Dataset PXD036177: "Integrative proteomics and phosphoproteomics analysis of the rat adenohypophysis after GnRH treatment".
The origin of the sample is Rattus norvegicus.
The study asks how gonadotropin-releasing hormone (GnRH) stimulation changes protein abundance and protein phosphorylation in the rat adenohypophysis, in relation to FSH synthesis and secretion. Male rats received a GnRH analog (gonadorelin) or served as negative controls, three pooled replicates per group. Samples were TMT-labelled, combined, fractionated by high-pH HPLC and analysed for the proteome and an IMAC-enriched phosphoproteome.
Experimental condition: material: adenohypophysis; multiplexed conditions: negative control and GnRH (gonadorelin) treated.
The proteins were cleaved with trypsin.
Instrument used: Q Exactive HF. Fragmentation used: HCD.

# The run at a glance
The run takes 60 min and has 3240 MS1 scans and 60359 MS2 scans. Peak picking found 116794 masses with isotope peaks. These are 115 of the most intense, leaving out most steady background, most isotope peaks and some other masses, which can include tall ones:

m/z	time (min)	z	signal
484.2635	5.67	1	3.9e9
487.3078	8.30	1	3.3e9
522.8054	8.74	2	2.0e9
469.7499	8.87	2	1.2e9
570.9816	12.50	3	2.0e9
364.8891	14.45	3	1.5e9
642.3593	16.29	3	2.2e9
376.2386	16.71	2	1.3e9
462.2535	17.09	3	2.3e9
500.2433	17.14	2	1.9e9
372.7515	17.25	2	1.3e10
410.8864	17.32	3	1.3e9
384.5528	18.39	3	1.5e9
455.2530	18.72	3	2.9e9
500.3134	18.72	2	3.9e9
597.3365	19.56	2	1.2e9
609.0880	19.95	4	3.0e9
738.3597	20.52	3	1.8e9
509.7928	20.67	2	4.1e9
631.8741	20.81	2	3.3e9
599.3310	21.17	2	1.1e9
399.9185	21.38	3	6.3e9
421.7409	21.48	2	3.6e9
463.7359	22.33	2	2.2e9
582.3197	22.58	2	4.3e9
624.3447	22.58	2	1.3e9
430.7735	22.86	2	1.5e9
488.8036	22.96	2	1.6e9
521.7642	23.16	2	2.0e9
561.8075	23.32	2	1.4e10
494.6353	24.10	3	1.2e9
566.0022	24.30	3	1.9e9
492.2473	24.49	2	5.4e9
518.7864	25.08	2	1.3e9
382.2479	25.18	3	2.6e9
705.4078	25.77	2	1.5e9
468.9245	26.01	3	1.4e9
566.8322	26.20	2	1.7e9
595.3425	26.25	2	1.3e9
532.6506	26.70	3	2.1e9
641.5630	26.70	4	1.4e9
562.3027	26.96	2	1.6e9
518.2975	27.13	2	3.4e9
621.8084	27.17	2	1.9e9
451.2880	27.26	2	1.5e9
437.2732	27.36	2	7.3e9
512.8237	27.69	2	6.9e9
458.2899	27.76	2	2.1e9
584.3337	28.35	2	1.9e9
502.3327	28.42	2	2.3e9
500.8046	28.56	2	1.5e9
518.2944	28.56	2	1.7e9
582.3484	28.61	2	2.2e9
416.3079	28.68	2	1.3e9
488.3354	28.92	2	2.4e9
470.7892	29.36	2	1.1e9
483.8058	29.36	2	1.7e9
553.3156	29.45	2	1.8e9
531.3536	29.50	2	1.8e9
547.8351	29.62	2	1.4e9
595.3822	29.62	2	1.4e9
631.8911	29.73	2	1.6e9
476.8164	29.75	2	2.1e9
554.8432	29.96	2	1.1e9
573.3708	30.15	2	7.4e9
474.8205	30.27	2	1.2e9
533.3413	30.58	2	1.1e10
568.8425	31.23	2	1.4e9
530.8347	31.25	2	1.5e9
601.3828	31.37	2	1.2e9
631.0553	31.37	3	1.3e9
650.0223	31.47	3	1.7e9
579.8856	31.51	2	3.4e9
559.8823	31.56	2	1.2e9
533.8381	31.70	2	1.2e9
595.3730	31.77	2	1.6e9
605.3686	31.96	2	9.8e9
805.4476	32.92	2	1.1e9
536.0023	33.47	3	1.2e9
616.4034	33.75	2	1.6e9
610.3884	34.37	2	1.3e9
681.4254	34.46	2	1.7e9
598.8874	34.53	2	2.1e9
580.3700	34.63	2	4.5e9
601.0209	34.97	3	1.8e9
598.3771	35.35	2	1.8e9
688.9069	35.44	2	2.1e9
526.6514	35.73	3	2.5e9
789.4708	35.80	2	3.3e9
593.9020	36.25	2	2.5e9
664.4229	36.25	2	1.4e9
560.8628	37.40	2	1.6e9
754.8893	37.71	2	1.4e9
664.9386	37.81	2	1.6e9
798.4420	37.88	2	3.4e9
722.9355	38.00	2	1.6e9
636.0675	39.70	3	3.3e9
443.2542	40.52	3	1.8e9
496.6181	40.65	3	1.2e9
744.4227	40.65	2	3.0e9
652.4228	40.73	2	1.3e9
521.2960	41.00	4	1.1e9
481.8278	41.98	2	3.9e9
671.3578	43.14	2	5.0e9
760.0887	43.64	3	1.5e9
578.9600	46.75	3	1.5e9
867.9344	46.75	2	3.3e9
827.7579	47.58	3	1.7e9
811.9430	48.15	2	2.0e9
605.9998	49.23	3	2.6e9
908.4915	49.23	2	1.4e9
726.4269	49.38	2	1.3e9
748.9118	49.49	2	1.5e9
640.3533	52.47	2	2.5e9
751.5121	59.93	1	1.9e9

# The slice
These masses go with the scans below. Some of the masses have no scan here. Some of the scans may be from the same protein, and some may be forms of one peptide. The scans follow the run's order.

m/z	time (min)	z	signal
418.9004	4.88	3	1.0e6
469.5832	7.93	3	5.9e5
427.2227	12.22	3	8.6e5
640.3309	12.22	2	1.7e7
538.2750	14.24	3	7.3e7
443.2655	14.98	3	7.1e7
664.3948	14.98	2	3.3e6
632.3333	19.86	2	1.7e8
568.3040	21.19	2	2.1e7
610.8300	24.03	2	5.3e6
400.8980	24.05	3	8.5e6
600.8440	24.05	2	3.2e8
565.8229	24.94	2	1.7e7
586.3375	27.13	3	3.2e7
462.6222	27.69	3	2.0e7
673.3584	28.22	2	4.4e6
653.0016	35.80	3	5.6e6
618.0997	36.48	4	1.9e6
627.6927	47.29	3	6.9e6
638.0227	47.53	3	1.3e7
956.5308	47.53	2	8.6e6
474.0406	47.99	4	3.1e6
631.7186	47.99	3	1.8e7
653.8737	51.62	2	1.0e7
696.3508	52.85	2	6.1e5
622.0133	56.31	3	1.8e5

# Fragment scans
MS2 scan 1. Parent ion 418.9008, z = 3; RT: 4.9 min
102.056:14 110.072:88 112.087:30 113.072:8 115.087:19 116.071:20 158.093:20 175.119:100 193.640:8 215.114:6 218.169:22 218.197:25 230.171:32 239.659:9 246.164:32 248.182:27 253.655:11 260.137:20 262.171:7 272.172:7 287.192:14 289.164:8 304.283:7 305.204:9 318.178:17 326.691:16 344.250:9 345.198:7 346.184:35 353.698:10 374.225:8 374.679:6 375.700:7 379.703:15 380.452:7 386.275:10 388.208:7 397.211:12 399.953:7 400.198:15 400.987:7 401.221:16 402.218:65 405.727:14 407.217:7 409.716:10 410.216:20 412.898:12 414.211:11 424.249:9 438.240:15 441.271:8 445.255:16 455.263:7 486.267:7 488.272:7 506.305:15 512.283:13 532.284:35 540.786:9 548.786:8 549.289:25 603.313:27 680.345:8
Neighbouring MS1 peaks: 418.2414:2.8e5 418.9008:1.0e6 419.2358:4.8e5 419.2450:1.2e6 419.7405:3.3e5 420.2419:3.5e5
Ion assignments: 175.119 is y1, 289.164 is y3, 346.184 is y4, 445.255 is y5, 532.284 is y6, 603.313 is y7, 386.275 is b1, 193.640 is b1 2+, 262.171 is b2 2+, 326.691 is b3 2+, 405.727 is b5 2+, 455.263 is b6 2+, 512.283 is b8 2+, 540.786 is b9 2+, 158.093 is y1-NH3, 215.114 is y2-NH3, 506.305 is b2-NH3, 253.655 is b2-NH3 2+, 318.178 is b3-NH3 2+, 353.698 is b4-NH3 2+, 397.211 is b5-NH3 2+, 412.898 is precursor-H2O 3+, 102.056 is immonium E, 110.072 is immonium H, 112.087 is immonium R-NH3, 230.171 is tag ion
Proposed peptide: (+229.16)-RHEASVGGGR
Est. probability: 99%
Competing matches: none
Protein: Myeloid leukemia factor 2 (Mlf2, A0ABK0LWT5)

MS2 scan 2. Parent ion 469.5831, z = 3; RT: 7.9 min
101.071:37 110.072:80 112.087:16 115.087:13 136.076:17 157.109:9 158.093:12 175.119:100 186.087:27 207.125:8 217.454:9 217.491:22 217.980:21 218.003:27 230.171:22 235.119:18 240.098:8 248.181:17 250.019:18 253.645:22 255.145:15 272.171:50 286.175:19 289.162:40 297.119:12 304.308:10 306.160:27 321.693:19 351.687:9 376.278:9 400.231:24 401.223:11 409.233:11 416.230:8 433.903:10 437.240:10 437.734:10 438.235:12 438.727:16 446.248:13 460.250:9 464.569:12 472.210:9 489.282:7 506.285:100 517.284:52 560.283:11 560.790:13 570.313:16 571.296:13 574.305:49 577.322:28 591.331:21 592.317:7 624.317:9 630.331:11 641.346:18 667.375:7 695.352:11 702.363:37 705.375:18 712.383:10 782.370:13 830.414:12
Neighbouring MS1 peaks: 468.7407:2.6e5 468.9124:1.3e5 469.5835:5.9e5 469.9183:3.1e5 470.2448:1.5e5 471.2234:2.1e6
Ion assignments: 175.119 is y1, 272.171 is y2, 409.233 is y3, 506.285 is y4, 253.645 is y4 2+, 577.322 is y5, 289.162 is y5 2+, 705.375 is y6, 446.248 is b2, 517.284 is b3, 574.305 is b4, 702.363 is b5, 830.414 is b6, 157.109 is y1-H2O, 158.093 is y1-NH3, 255.145 is y2-NH3, 489.282 is a3, 186.087 is int. GQ, 207.125 is int. PH-CO, 235.119 is int. PH, 101.071 is immonium Q, 110.072 is immonium H, 112.087 is immonium R-NH3, 230.171 is tag ion
Proposed peptide: (+229.16)-ESAGQQAPHPR
Est. probability: 99%
Competing matches: none
Protein: Drebrin-like protein (Dbnl, Q9JHL4)

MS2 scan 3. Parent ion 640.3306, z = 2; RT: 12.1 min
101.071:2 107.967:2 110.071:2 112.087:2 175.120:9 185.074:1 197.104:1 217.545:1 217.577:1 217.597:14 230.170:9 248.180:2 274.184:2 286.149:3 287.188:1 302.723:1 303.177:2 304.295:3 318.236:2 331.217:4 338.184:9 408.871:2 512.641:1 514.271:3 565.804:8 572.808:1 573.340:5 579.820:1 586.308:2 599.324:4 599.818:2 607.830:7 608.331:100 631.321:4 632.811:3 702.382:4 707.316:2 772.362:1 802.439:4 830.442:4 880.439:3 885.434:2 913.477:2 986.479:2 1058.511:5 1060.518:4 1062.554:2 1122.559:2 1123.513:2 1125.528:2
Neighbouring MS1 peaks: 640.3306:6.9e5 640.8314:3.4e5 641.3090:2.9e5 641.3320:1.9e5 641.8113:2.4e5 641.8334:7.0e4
Ion assignments: 175.120 is y1, 303.177 is y2, 707.316 is y5, 331.217 is b1, 573.340 is b3, 702.382 is b4, 830.442 is b5, 286.149 is y2-NH3, 514.271 is y4-CH4SO, 885.434 is y7-CH4SO, 913.477 is b6-CH4SO, 608.331 is precursor-CH4SO 2+, 631.321 is precursor-H2O 2+, 101.071 is immonium Q, 112.087 is immonium R-NH3, 230.170 is tag ion
Proposed peptide: (+229.16)-TIEEQM(+15.99)QR
Est. probability: 90%
Competing matches: none
Protein: Receptor-type tyrosine-protein phosphatase-like N (Ptprn, Q63259)

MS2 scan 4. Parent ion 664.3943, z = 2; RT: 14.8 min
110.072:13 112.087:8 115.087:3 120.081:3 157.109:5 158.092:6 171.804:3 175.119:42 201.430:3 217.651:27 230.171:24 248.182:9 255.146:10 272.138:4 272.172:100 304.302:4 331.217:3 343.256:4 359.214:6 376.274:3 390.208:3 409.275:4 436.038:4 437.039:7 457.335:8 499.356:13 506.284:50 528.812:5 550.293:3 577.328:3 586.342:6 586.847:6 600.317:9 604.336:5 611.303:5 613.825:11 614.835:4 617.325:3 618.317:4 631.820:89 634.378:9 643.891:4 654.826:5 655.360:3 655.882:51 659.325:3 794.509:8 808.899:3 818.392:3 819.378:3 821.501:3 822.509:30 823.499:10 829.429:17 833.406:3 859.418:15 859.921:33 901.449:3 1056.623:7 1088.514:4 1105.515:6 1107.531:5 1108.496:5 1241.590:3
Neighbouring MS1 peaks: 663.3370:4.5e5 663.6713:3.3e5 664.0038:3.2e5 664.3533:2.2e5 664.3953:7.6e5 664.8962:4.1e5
Ion assignments: 175.119 is y1, 272.172 is y2, 506.284 is y4, 829.429 is y7, 343.256 is b1, 499.356 is b2, 822.509 is b5, 1056.623 is b7, 528.812 is b7 2+, 157.109 is y1-H2O, 158.092 is y1-NH3, 255.146 is y2-NH3, 617.325 is y5-H2O, 794.509 is a5, 655.882 is precursor-NH3 2+, 110.072 is immonium H, 112.087 is immonium R-NH3, 230.171 is tag ion
Proposed peptide: (+229.16)-LRPPEPHPR
Est. probability: 95%
Competing matches: none
Protein: Receptor-type tyrosine-protein phosphatase-like N (Ptprn, Q63259)

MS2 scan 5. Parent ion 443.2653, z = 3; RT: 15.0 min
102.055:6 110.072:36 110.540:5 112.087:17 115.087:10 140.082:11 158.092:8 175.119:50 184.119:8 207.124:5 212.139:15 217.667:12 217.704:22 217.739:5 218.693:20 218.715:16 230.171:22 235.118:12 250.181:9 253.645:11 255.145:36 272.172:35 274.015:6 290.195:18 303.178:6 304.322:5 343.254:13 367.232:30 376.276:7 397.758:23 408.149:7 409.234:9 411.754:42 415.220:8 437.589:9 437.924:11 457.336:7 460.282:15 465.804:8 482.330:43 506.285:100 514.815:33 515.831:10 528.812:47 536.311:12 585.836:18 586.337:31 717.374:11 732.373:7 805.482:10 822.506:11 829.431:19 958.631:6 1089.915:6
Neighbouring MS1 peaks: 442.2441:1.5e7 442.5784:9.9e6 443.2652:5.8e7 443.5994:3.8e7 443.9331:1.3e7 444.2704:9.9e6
The same neutral mass as scan 4, in a different charge state and at about the same time. The peaks in common include scan 4's b1, b5, b7 2+, y1, y2, y4 and y7.
Ion assignments: 175.119 is y1, 272.172 is y2, 409.234 is y3, 506.285 is y4, 253.645 is y4 2+, 732.373 is y6, 829.431 is y7, 415.220 is y7 2+, 343.254 is b1, 250.181 is b2 2+, 822.506 is b5, 411.754 is b5 2+, 460.282 is b6 2+, 528.812 is b7 2+, 158.092 is y1-NH3, 255.145 is y2-NH3, 482.330 is b2-NH3, 290.195 is b3-NH3 2+, 805.482 is b5-NH3, 437.589 is precursor-NH3 3+, 207.124 is int. PH-CO, 235.118 is int. PH, 102.055 is immonium E, 110.072 is immonium H, 112.087 is immonium R-NH3, 230.171 is tag ion, 437.924 is precursor-NH3 3+ isotope
Proposed peptide: (+229.16)-LRPPEPHPR
Est. probability: 99%
Competing matches: none
Protein: Receptor-type tyrosine-protein phosphatase-like N (Ptprn, Q63259)

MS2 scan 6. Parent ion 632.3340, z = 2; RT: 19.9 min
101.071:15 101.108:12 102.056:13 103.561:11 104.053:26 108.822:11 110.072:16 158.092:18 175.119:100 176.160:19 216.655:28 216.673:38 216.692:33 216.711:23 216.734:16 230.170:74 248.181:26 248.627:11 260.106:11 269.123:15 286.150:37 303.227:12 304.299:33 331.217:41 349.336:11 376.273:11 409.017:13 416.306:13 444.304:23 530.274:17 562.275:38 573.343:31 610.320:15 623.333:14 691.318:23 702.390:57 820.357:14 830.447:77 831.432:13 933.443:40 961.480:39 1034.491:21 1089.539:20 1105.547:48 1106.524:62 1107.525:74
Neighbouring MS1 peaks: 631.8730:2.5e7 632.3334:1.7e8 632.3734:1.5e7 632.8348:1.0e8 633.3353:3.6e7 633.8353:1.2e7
Relative to scan 3, this peptide measures about 15.99 Da lighter. Shared peaks include that scan's b1, b3, b4, b5 and y1. Moved by the same mass: that scan's y5 to 691.318.
Ion assignments: 175.119 is y1, 562.275 is y4, 691.318 is y5, 820.357 is y6, 933.443 is y7, 331.217 is b1, 444.304 is b2, 573.343 is b3, 702.390 is b4, 830.447 is b5, 961.480 is b6, 1089.539 is b7, 158.092 is y1-NH3, 286.150 is y2-NH3, 303.227 is a1, 416.306 is a2, 623.333 is precursor-H2O 2+, 260.106 is int. QM, 101.071 is immonium Q, 102.056 is immonium E, 104.053 is immonium M, 230.170 is tag ion
Proposed peptide: (+229.16)-TIEEQMQR
Est. probability: 99%
Competing matches: none
Protein: Receptor-type tyrosine-protein phosphatase-like N (Ptprn, Q63259)

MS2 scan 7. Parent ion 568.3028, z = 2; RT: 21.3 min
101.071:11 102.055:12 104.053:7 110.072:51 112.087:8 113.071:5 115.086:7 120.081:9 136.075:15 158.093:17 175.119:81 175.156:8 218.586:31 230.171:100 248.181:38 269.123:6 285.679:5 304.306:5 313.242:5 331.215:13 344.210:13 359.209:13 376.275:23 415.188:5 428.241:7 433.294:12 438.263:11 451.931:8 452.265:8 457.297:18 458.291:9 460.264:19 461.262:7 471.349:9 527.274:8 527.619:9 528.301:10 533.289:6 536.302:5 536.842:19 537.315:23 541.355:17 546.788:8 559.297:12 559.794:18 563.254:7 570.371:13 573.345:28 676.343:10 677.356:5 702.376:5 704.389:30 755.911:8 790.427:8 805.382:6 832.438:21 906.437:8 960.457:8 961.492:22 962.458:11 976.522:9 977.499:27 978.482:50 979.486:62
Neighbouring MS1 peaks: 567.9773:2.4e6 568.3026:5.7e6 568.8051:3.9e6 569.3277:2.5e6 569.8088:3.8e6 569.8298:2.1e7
Ion assignments: 175.119 is y1, 563.254 is y4, 676.343 is y5, 805.382 is y6, 331.215 is b1, 460.264 is b2, 573.345 is b3, 704.389 is b4, 832.438 is b5, 961.492 is b6, 158.093 is y1-NH3, 415.188 is y3-NH3, 559.297 is precursor-H2O 2+, 559.794 is precursor-NH3 2+, 101.071 is immonium Q, 102.055 is immonium E, 104.053 is immonium M, 112.087 is immonium R-NH3, 230.171 is tag ion
Proposed peptide: (+229.16)-TELMQER
Est. probability: 99%
Competing matches: none
Protein: Cingulin (Cgn, A0ABK0LBY8)

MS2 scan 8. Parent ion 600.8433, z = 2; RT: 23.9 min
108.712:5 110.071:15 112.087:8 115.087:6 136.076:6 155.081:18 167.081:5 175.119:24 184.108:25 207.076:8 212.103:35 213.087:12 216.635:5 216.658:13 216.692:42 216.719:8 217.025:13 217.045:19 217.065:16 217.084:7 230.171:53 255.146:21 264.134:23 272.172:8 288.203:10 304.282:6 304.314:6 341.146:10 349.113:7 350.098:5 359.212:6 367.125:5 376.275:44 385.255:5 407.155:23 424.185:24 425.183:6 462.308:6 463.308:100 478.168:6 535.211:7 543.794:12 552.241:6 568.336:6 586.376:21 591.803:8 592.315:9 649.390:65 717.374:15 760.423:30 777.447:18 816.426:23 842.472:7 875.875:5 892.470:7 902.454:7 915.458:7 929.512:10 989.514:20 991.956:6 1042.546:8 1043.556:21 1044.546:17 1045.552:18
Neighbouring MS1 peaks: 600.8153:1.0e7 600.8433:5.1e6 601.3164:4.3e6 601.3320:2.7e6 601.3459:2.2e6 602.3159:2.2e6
Ion assignments: 175.119 is y1, 272.172 is y2, 385.255 is y3, 842.472 is y8, 359.212 is b1, 816.426 is b6, 929.512 is b7, 255.146 is y2-NH3, 112.087 is immonium R-NH3, 230.171 is tag ion
Proposed peptide: (+229.16)-EESAAVLPR
Est. probability: 90%
Competing matches: none
Protein: Receptor-type tyrosine-protein phosphatase-like N (Ptprn, Q63259)

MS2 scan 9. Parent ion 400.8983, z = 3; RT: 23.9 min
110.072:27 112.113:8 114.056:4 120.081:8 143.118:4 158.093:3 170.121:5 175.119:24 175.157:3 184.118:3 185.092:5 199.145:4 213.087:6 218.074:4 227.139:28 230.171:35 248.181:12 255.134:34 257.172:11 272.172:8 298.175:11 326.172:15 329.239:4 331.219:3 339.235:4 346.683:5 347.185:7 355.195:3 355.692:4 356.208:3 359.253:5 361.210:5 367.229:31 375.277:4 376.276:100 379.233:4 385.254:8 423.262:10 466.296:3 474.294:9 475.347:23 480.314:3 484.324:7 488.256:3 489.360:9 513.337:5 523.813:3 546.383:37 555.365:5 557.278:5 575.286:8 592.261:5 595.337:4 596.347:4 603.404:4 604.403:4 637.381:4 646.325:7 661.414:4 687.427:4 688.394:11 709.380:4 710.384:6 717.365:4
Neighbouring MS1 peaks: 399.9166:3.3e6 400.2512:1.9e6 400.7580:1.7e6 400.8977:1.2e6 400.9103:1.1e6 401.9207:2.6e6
Same neutral mass as scan 8, in a different charge state and at about the same time. Recurring here: scan 8's y1, y2 and y3.
Ion assignments: 175.119 is y1, 272.172 is y2, 385.254 is y3, 484.324 is y4, 555.365 is y5, 488.256 is b2, 575.286 is b3, 646.325 is b4, 717.365 is b5, 158.093 is y1-NH3, 557.278 is b3-H2O, 331.219 is a1, 230.171 is tag ion
Proposed peptide: (+229.16)-EESAAVLPR
Est. probability: 90%
Competing matches: none
Protein: Receptor-type tyrosine-protein phosphatase-like N (Ptprn, Q63259)

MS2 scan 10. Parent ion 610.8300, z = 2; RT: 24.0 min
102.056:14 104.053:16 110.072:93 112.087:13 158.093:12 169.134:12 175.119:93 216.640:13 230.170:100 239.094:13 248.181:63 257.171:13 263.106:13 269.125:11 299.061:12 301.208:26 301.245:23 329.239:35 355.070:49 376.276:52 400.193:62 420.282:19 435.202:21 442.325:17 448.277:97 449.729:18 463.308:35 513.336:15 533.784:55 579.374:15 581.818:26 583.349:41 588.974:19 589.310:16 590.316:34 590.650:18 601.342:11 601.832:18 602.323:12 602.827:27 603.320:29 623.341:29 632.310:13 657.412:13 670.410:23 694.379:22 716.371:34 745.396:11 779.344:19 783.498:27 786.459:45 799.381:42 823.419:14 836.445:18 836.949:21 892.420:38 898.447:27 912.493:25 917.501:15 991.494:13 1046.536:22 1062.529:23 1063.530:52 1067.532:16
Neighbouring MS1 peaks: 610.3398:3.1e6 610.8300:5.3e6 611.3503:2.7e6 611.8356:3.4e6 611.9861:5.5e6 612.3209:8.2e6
Ion assignments: 175.119 is y1, 435.202 is y3, 779.344 is y6, 892.420 is y7, 329.239 is b1, 442.325 is b2, 657.412 is b4, 786.459 is b5, 917.501 is b6, 1046.536 is b7, 158.093 is y1-NH3, 301.245 is a1, 601.832 is precursor-H2O 2+, 602.323 is precursor-NH3 2+, 102.056 is immonium E, 104.053 is immonium M, 112.087 is immonium R-NH3, 230.170 is tag ion
Proposed peptide: (+229.16)-VISQEMER
Est. probability: 98%
Competing matches: none
Protein: Receptor-type tyrosine-protein phosphatase-like N (Ptprn, Q63259)

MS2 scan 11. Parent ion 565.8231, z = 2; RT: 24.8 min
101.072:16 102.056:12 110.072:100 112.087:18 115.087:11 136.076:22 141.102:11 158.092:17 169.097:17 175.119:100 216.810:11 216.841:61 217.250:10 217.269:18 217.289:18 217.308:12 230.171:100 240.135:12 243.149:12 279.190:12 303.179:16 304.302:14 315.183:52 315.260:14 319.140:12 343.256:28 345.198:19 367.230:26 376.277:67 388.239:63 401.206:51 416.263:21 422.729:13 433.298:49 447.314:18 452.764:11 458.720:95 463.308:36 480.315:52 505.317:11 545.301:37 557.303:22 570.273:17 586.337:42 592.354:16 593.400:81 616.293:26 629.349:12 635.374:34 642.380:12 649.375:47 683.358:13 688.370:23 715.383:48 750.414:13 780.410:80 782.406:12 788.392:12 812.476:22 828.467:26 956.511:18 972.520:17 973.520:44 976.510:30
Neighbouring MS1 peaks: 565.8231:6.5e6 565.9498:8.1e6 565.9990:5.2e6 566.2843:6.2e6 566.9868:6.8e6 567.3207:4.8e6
Ion assignments: 175.119 is y1, 303.179 is y2, 416.263 is y3, 545.301 is y4, 788.392 is y6, 343.256 is b1, 586.337 is b3, 715.383 is b4, 828.467 is b5, 956.511 is b6, 158.092 is y1-NH3, 315.260 is a1, 557.303 is precursor-NH3 2+, 101.072 is immonium Q, 102.056 is immonium E, 112.087 is immonium R-NH3, 230.171 is tag ion
Proposed peptide: (+229.16)-LQDELQR
Est. probability: 90%
Competing matches: none
Protein: Cingulin (Cgn, A0ABK0LBY8)

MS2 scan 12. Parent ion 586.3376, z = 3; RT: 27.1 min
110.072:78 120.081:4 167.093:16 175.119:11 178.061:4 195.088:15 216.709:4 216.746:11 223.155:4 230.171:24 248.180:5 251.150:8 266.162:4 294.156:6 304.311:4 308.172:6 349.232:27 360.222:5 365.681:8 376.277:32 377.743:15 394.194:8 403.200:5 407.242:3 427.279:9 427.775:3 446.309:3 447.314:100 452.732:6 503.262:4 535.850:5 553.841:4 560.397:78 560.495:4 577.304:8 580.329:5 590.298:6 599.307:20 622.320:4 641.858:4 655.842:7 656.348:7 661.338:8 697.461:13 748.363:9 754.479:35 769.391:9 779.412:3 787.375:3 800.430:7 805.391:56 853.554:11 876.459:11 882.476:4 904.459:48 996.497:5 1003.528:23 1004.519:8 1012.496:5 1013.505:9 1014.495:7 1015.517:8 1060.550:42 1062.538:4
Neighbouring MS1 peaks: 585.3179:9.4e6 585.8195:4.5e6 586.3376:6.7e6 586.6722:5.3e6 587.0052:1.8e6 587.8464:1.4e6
Ion assignments: 376.277 is y1, 447.314 is y2, 560.397 is y3, 697.461 is y4, 349.232 is y4 2+, 754.479 is y5, 377.743 is y5 2+, 853.554 is y6, 427.279 is y6 2+, 503.262 is b3, 590.298 is b4, 661.338 is b5, 748.363 is b6, 805.391 is b7, 904.459 is b8, 1003.528 is b9, 1060.550 is b10, 599.307 is b11 2+, 787.375 is b7-H2O, 876.459 is a8, 580.329 is precursor-H2O 3+, 167.093 is int. GH-CO, 195.088 is int. GH, 223.155 is int. HL-CO, 251.150 is int. HL, 294.156 is int. VGH, 308.172 is int. GHL, 407.242 is int. VGHL, 110.072 is immonium H, 230.171 is tag ion
Proposed peptide: (+229.16)-GSESASGVVGHLAK(+229.16)
Est. probability: 99%
Competing matches: none
Protein: Receptor-type tyrosine-protein phosphatase-like N (Ptprn, Q63259)

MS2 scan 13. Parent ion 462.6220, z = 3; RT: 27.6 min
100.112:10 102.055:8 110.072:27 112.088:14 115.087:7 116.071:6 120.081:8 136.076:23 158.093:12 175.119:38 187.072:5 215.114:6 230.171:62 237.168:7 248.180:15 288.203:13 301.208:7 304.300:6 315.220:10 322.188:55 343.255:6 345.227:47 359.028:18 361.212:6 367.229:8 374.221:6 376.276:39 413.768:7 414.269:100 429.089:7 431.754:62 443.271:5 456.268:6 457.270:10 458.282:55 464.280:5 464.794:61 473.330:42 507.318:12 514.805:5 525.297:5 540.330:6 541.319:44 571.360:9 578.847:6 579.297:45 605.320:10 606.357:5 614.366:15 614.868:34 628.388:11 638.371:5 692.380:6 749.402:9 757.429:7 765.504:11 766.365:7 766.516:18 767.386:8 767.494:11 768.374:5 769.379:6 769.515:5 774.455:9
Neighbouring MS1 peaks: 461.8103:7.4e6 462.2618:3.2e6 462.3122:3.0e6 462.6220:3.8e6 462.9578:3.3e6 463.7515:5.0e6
Ion assignments: 376.276 is y1, 473.330 is y2, 237.168 is y2 2+, 315.220 is y3 2+, 464.794 is y6 2+, 343.255 is b1, 458.282 is b2, 628.388 is b4, 757.429 is b5, 457.270 is b6 2+, 102.055 is immonium E, 112.088 is immonium R-NH3, 230.171 is tag ion
Proposed peptide: (+229.16)-LDLGERPK(+229.16)
Est. probability: 99%
Competing matches: none
Protein: Cilia- and flagella-associated protein 418 (Cfap418, Q6AY71)

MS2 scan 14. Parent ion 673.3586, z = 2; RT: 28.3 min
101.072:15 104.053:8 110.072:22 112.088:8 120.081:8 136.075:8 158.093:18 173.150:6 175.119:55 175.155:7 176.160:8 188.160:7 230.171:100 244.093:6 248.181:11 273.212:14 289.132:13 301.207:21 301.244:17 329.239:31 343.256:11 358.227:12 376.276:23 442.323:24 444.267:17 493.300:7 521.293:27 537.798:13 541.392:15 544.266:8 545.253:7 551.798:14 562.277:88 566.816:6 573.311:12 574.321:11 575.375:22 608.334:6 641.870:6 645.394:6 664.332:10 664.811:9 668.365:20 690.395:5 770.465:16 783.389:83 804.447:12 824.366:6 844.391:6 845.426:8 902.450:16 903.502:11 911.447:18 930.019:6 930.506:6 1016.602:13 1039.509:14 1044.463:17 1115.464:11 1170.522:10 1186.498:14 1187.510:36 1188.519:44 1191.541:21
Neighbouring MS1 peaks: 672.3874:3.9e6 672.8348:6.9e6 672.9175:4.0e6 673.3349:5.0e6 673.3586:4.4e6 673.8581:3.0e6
Ion assignments: 175.119 is y1, 902.450 is y8, 329.239 is b1, 444.267 is b2, 158.093 is y1-NH3, 301.244 is a1, 101.072 is immonium Q, 112.088 is immonium R-NH3, 230.171 is tag ion
Proposed peptide: (+229.16)-VDWQSPAGTR
Est. probability: 60%
Competing matches: none
Protein: Transmembrane protein 177 (Tmem177, Q4KM93), if the peptide is right
Likely co-fragmented peptide: (+229.16)-VLVNDAQK(+229.16)/2 at m/z 672.92, with 376.276 is y1, 442.323 is b2, 541.392 is b3, 575.375 is y3, 770.465 is b5, 804.447 is y5, 1016.602 is y7

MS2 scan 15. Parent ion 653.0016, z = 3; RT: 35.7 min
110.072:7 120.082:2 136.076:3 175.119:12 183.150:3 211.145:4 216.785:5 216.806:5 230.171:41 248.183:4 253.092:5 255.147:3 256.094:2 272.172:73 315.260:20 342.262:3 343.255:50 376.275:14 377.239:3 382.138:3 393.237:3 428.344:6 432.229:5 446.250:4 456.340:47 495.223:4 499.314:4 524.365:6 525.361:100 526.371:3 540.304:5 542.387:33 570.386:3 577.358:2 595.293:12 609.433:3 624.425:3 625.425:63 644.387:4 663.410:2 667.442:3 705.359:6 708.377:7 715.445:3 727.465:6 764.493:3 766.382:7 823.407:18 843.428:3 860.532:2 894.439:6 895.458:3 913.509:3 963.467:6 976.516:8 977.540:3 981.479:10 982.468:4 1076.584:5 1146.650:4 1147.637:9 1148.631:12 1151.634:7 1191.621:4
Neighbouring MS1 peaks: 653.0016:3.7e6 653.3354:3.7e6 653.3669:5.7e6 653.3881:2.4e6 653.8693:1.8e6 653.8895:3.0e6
Ion assignments: 175.119 is y1, 272.172 is y2, 766.382 is y6, 976.516 is y8, 432.229 is b2, 595.293 is b3, 708.377 is b4, 823.407 is b5, 894.439 is b6, 981.479 is b7, 1191.621 is b9, 843.428 is b13 2+, 255.147 is y2-NH3, 963.467 is b7-H2O, 382.138 is int. EHD, 495.223 is int. IEHD, 705.359 is int. PIIEHD, 110.072 is immonium H, 136.076 is immonium Y, 230.171 is tag ion
Proposed peptide: (+229.16)-SDYIN(+0.98)ASPIIEHDPR
Est. probability: 99%
Competing matches: none
Protein: Receptor-type tyrosine-protein phosphatase-like N (Ptprn, Q63259)

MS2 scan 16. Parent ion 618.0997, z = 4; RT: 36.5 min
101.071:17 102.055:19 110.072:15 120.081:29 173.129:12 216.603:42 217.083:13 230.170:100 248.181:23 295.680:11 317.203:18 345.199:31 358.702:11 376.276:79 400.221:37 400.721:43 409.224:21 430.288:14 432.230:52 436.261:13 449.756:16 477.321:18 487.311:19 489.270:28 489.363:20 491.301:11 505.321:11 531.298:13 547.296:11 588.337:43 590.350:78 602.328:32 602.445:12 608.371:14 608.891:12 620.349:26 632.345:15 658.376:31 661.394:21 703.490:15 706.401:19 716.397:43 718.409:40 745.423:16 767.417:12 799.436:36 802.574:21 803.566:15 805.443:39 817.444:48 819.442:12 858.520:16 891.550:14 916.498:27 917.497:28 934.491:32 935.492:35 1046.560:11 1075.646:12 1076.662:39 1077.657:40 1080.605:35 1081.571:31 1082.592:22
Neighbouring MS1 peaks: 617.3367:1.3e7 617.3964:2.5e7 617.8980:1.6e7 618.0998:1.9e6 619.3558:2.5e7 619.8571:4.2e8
Ion assignments: none made
Proposed peptide: none found

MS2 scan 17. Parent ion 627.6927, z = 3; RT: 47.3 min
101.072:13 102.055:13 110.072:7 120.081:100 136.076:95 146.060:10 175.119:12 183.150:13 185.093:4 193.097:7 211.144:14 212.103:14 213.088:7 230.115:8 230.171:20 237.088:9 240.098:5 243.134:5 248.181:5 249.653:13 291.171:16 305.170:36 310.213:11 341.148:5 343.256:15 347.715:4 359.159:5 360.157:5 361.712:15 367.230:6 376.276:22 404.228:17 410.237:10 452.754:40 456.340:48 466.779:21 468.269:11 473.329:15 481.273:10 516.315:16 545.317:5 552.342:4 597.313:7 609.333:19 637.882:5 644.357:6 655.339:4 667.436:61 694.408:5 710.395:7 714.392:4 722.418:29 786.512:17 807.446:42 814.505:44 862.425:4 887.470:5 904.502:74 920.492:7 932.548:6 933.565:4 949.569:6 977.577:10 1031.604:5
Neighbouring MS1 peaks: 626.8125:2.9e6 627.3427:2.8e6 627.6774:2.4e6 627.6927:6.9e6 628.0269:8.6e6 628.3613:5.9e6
Ion assignments: 175.119 is y1, 468.269 is y4, 597.313 is y5, 710.395 is y6, 807.446 is y7, 404.228 is y7 2+, 904.502 is y8, 452.754 is y8 2+, 343.256 is b1, 456.340 is b2, 667.436 is b4, 814.505 is b5, 977.577 is b6, 887.470 is y8-NH3, 786.512 is a5, 949.569 is a6, 183.150 is int. IP-CO, 211.144 is int. IP, 212.103 is int. PN, 243.134 is int. LE, 102.055 is immonium E, 110.072 is immonium H, 120.081 is immonium F, 136.076 is immonium Y, 230.171 is tag ion
Proposed peptide: (+229.16)-IIPNFYPPLEGHVR
Est. probability: 99%
Competing matches: none
Protein: Integrator complex subunit 3 (Ints3, A0A8I6G926)

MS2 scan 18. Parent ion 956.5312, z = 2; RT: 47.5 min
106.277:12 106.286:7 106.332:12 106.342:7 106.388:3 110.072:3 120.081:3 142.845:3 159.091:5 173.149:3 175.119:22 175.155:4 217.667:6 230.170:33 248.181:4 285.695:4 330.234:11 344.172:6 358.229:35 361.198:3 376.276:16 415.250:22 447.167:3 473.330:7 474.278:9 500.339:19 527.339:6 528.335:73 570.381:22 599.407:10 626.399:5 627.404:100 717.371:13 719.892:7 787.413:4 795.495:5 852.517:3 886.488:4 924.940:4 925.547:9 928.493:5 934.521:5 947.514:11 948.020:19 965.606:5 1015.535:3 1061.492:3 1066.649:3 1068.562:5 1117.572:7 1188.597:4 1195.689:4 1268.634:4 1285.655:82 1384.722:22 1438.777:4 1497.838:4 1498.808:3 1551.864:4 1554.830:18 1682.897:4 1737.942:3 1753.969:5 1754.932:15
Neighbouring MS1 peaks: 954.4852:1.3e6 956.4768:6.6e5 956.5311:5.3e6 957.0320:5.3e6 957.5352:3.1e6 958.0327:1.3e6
Ion assignments: 175.119 is y1, 361.198 is y2, 474.278 is y3, 717.371 is y5, 1117.572 is y9, 1188.597 is y10, 1285.655 is y11, 1384.722 is y12, 1554.830 is y14, 358.229 is b1, 415.250 is b2, 528.335 is b3, 627.404 is b4, 795.495 is b6, 852.517 is b7, 965.606 is b8, 1066.649 is b9, 1195.689 is b10, 1438.777 is b12, 1551.864 is b13, 1737.942 is b14, 344.172 is y2-NH3, 1268.634 is y11-NH3, 330.234 is a1, 500.339 is a3, 599.407 is a4, 948.020 is precursor-NH3 2+, 159.091 is immonium W, 230.170 is tag ion
Proposed peptide: (+229.16)-QGIVPAGLTENELWR
Est. probability: 99%
Competing matches: none
Protein: Sideroflexin-1 (Sfxn1, Q63965)

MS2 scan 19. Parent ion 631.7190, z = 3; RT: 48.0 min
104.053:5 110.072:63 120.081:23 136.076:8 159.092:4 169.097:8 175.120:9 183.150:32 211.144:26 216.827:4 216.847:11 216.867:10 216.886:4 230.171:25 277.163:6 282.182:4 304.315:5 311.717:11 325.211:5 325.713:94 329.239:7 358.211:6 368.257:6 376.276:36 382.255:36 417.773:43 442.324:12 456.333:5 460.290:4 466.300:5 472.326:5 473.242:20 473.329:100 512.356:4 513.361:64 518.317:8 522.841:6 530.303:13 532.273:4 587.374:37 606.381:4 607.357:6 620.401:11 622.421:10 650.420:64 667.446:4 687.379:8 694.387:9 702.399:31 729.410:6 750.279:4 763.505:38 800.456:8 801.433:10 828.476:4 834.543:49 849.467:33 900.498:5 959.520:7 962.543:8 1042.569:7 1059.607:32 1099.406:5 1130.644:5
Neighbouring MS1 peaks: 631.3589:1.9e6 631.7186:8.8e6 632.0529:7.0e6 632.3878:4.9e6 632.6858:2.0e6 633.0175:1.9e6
Ion assignments: 376.276 is y1, 473.329 is y2, 587.374 is y3, 702.399 is y4, 849.467 is y5, 962.543 is y6, 1059.607 is y7, 530.303 is y7 2+, 1130.644 is y8, 329.239 is b1, 442.324 is b2, 513.361 is b3, 650.420 is b4, 325.713 is b4 2+, 763.505 is b5, 382.255 is b5 2+, 834.543 is b6, 417.773 is b6 2+, 466.300 is b7 2+, 522.841 is b8 2+, 1042.569 is y7-NH3, 622.421 is a4, 169.097 is int. AP, 183.150 is int. PL-CO, 211.144 is int. PL, 282.182 is int. LAP, 358.211 is int. PLF, 473.242 is int. PLFD, 110.072 is immonium H, 120.081 is immonium F, 230.171 is tag ion
Proposed peptide: (+229.16)-VLAHLAPLFDNPK(+229.16)
Est. probability: 99%
Competing matches: none
Protein: Integrator complex subunit 3 (Ints3, A0A8I6G926)

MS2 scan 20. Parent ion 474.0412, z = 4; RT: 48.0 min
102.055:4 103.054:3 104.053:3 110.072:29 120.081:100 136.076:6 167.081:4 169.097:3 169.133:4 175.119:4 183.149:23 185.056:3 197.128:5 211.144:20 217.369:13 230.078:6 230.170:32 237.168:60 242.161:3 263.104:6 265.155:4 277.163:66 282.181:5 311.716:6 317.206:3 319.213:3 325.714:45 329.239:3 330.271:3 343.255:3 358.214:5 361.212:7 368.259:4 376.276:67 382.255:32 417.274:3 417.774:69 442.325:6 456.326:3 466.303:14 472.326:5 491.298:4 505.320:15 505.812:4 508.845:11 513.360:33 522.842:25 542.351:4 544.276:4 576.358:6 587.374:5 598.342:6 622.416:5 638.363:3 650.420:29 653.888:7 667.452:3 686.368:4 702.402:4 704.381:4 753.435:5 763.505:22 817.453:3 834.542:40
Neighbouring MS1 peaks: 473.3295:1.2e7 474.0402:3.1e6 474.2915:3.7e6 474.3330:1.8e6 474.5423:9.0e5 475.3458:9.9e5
The same neutral mass as scan 19, at another charge and at about the same time. The peaks in common include that scan's b5 2+, b6, b6 2+, b7 2+, b8 2+, y1, y3 and y4.
Ion assignments: 376.276 is y1, 237.168 is y2 2+, 587.374 is y3, 702.402 is y4, 329.239 is b1, 442.325 is b2, 513.360 is b3, 650.420 is b4, 325.714 is b4 2+, 763.505 is b5, 382.255 is b5 2+, 834.542 is b6, 417.774 is b6 2+, 466.303 is b7 2+, 522.842 is b8 2+, 653.888 is b10 2+, 169.097 is int. AP, 183.149 is int. PL-CO, 211.144 is int. PL, 230.078 is int. DN, 263.104 is int. FD, 282.181 is int. LAP, 358.214 is int. PLF, 110.072 is immonium H, 120.081 is immonium F, 230.170 is tag ion
Proposed peptide: (+229.16)-VLAHLAPLFDNPK(+229.16)
Est. probability: 99%
Competing matches: none
Protein: Integrator complex subunit 3 (Ints3, A0A8I6G926)

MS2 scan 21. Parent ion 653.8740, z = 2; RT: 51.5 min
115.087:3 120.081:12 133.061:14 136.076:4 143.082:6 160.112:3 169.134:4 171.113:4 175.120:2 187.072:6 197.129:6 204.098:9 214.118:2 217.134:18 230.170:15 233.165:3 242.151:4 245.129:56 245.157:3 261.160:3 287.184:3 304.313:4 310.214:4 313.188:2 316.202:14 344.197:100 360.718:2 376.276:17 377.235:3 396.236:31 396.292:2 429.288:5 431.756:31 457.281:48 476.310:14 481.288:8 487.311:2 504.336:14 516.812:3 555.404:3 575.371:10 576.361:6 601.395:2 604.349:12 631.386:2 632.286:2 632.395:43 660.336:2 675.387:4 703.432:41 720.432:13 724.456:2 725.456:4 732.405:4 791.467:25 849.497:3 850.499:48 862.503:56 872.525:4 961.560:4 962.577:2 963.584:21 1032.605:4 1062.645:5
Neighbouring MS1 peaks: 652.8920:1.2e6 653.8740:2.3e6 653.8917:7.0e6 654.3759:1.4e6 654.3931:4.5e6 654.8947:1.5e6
Ion assignments: 133.061 is y1, 204.098 is y2, 377.235 is b1, 476.310 is b2, 720.432 is b4, 791.467 is b5, 862.503 is b6, 961.560 is b7, 1032.605 is b8, 187.072 is y2-NH3, 120.081 is immonium F, 230.170 is tag ion
Proposed peptide: (+229.16)-FVPFAAVAAAN
Est. probability: 99%
Competing matches: none
Protein: Sideroflexin-1 (Sfxn1, Q63965) (or a close relative)

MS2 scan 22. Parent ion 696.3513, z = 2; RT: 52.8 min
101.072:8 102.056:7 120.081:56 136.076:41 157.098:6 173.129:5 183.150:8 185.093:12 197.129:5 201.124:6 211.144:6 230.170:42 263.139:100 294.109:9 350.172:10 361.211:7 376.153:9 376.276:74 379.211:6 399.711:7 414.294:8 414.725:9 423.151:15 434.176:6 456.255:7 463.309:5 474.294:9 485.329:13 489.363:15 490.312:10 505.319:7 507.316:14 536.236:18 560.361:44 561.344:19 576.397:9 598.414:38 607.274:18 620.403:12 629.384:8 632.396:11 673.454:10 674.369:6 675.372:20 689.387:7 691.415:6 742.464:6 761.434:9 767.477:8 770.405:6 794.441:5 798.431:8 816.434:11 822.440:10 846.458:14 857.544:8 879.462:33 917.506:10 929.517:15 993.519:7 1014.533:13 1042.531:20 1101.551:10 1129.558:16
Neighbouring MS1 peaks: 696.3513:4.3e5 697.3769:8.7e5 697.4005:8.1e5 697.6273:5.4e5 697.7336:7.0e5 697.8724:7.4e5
Ion assignments: 263.139 is y2, 350.172 is y3, 361.211 is b1, 474.294 is b2, 675.372 is b5, 822.440 is b6, 879.462 is b7, 1042.531 is b8, 1129.558 is b9, 794.441 is a6, 1014.533 is a8, 120.081 is immonium F, 136.076 is immonium Y, 230.170 is tag ion
Proposed peptide: (+229.16)-MLSGGFGYSPF
Est. probability: 99%
Competing matches: none
Protein: Myeloid leukemia factor 2 (Mlf2, A0ABK0LWT5)

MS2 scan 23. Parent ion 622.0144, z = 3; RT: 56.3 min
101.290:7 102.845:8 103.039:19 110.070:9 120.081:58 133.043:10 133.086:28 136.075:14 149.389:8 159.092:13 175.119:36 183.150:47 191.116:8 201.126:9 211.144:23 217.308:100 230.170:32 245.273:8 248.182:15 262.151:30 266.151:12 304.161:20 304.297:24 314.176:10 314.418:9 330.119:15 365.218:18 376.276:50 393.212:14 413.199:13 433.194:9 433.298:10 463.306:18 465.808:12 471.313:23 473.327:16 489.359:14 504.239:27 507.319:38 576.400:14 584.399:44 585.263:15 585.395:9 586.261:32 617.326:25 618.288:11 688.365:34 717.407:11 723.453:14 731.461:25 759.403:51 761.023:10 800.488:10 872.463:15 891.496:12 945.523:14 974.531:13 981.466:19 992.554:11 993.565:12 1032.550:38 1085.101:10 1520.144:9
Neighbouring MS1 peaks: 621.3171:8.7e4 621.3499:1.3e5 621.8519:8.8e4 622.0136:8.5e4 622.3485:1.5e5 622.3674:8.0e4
Ion assignments: 175.119 is y1, 304.161 is y2, 504.239 is y4, 617.326 is y5, 688.365 is y6, 759.403 is y7, 471.313 is b2, 584.399 is b3, 731.461 is b4, 891.496 is b5, 992.554 is b6, 974.531 is b6-H2O, 120.081 is immonium F, 133.043 is immonium C(cam), 230.170 is tag ion, 993.565 is b6 isotope
Proposed peptide: (+229.16)-QIIFC(+57.02)TLAALAEER
Est. probability: 99%
Competing matches: none
Protein: tRNA (guanine(27)-N(2))-dimethyltransferase (Trmt1l, Q496Z9)

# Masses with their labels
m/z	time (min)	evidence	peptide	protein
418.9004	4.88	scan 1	(+229.16)-RHEASVGGGR	Mlf2
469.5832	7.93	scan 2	(+229.16)-ESAGQQAPHPR	Dbnl
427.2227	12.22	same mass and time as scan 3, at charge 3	(+229.16)-TIEEQM(+15.99)QR	Ptprn
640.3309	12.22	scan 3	(+229.16)-TIEEQM(+15.99)QR	Ptprn
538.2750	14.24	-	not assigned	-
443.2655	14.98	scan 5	(+229.16)-LRPPEPHPR	Ptprn
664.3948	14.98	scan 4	(+229.16)-LRPPEPHPR	Ptprn
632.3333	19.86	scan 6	(+229.16)-TIEEQMQR	Ptprn
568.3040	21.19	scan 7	(+229.16)-TELMQER	Cgn
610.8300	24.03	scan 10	(+229.16)-VISQEMER	Ptprn
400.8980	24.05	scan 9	(+229.16)-EESAAVLPR	Ptprn
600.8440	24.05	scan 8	(+229.16)-EESAAVLPR	Ptprn
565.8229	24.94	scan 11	(+229.16)-LQDELQR	Cgn
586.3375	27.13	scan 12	(+229.16)-GSESASGVVGHLAK(+229.16)	Ptprn
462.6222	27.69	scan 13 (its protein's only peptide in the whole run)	(+229.16)-LDLGERPK(+229.16)	Cfap418 (rests on one peptide)
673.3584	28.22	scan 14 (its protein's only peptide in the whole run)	(+229.16)-VDWQSPAGTR (uncertain)	Tmem177, if the peptide is right (rests on one peptide)
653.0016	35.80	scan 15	(+229.16)-SDYIN(+0.98)ASPIIEHDPR	Ptprn
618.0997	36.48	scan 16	not assigned	-
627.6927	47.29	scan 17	(+229.16)-IIPNFYPPLEGHVR	Ints3
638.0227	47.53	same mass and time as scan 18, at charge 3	(+229.16)-QGIVPAGLTENELWR	Sfxn1
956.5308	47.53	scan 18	(+229.16)-QGIVPAGLTENELWR	Sfxn1
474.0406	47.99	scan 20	(+229.16)-VLAHLAPLFDNPK(+229.16)	Ints3
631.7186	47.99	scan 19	(+229.16)-VLAHLAPLFDNPK(+229.16)	Ints3
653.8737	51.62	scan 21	(+229.16)-FVPFAAVAAAN	Sfxn1 (or a close relative)
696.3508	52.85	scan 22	(+229.16)-MLSGGFGYSPF	Mlf2
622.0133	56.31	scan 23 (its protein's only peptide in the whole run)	(+229.16)-QIIFC(+57.02)TLAALAEER	Trmt1l (rests on one peptide)

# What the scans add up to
- Scans 1 and 22: 2 peptides of Myeloid leukemia factor 2 (Mlf2, A0ABK0LWT5). These scans cover residues 95-105 and 277-286 of its 312 residues.
- Scans 3, 4, 5, 6, 8, 9, 10, 12 and 15: 6 peptides of Receptor-type tyrosine-protein phosphatase-like N (Ptprn, Q63259). These scans cover residues 111-118, 122-130, 227-240, 391-398, 562-570 and 766-780 of its 983 residues.
- Scans 7 and 11: 2 peptides of Cingulin (Cgn, A0ABK0LBY8). These scans cover residues 921-927 and 1014-1020 of its 1213 residues.
- Scans 17, 19 and 20: 2 peptides of Integrator complex subunit 3 (Ints3, A0A8I6G926). These scans cover residues 439-452 and 467-479 of its 1030 residues.
- Scans 18 and 21: 2 peptides of Sideroflexin-1 (Sfxn1, Q63965). These scans cover residues 56-70 and 179-189 of its 322 residues. 1 of the peptides could also come from a close relative.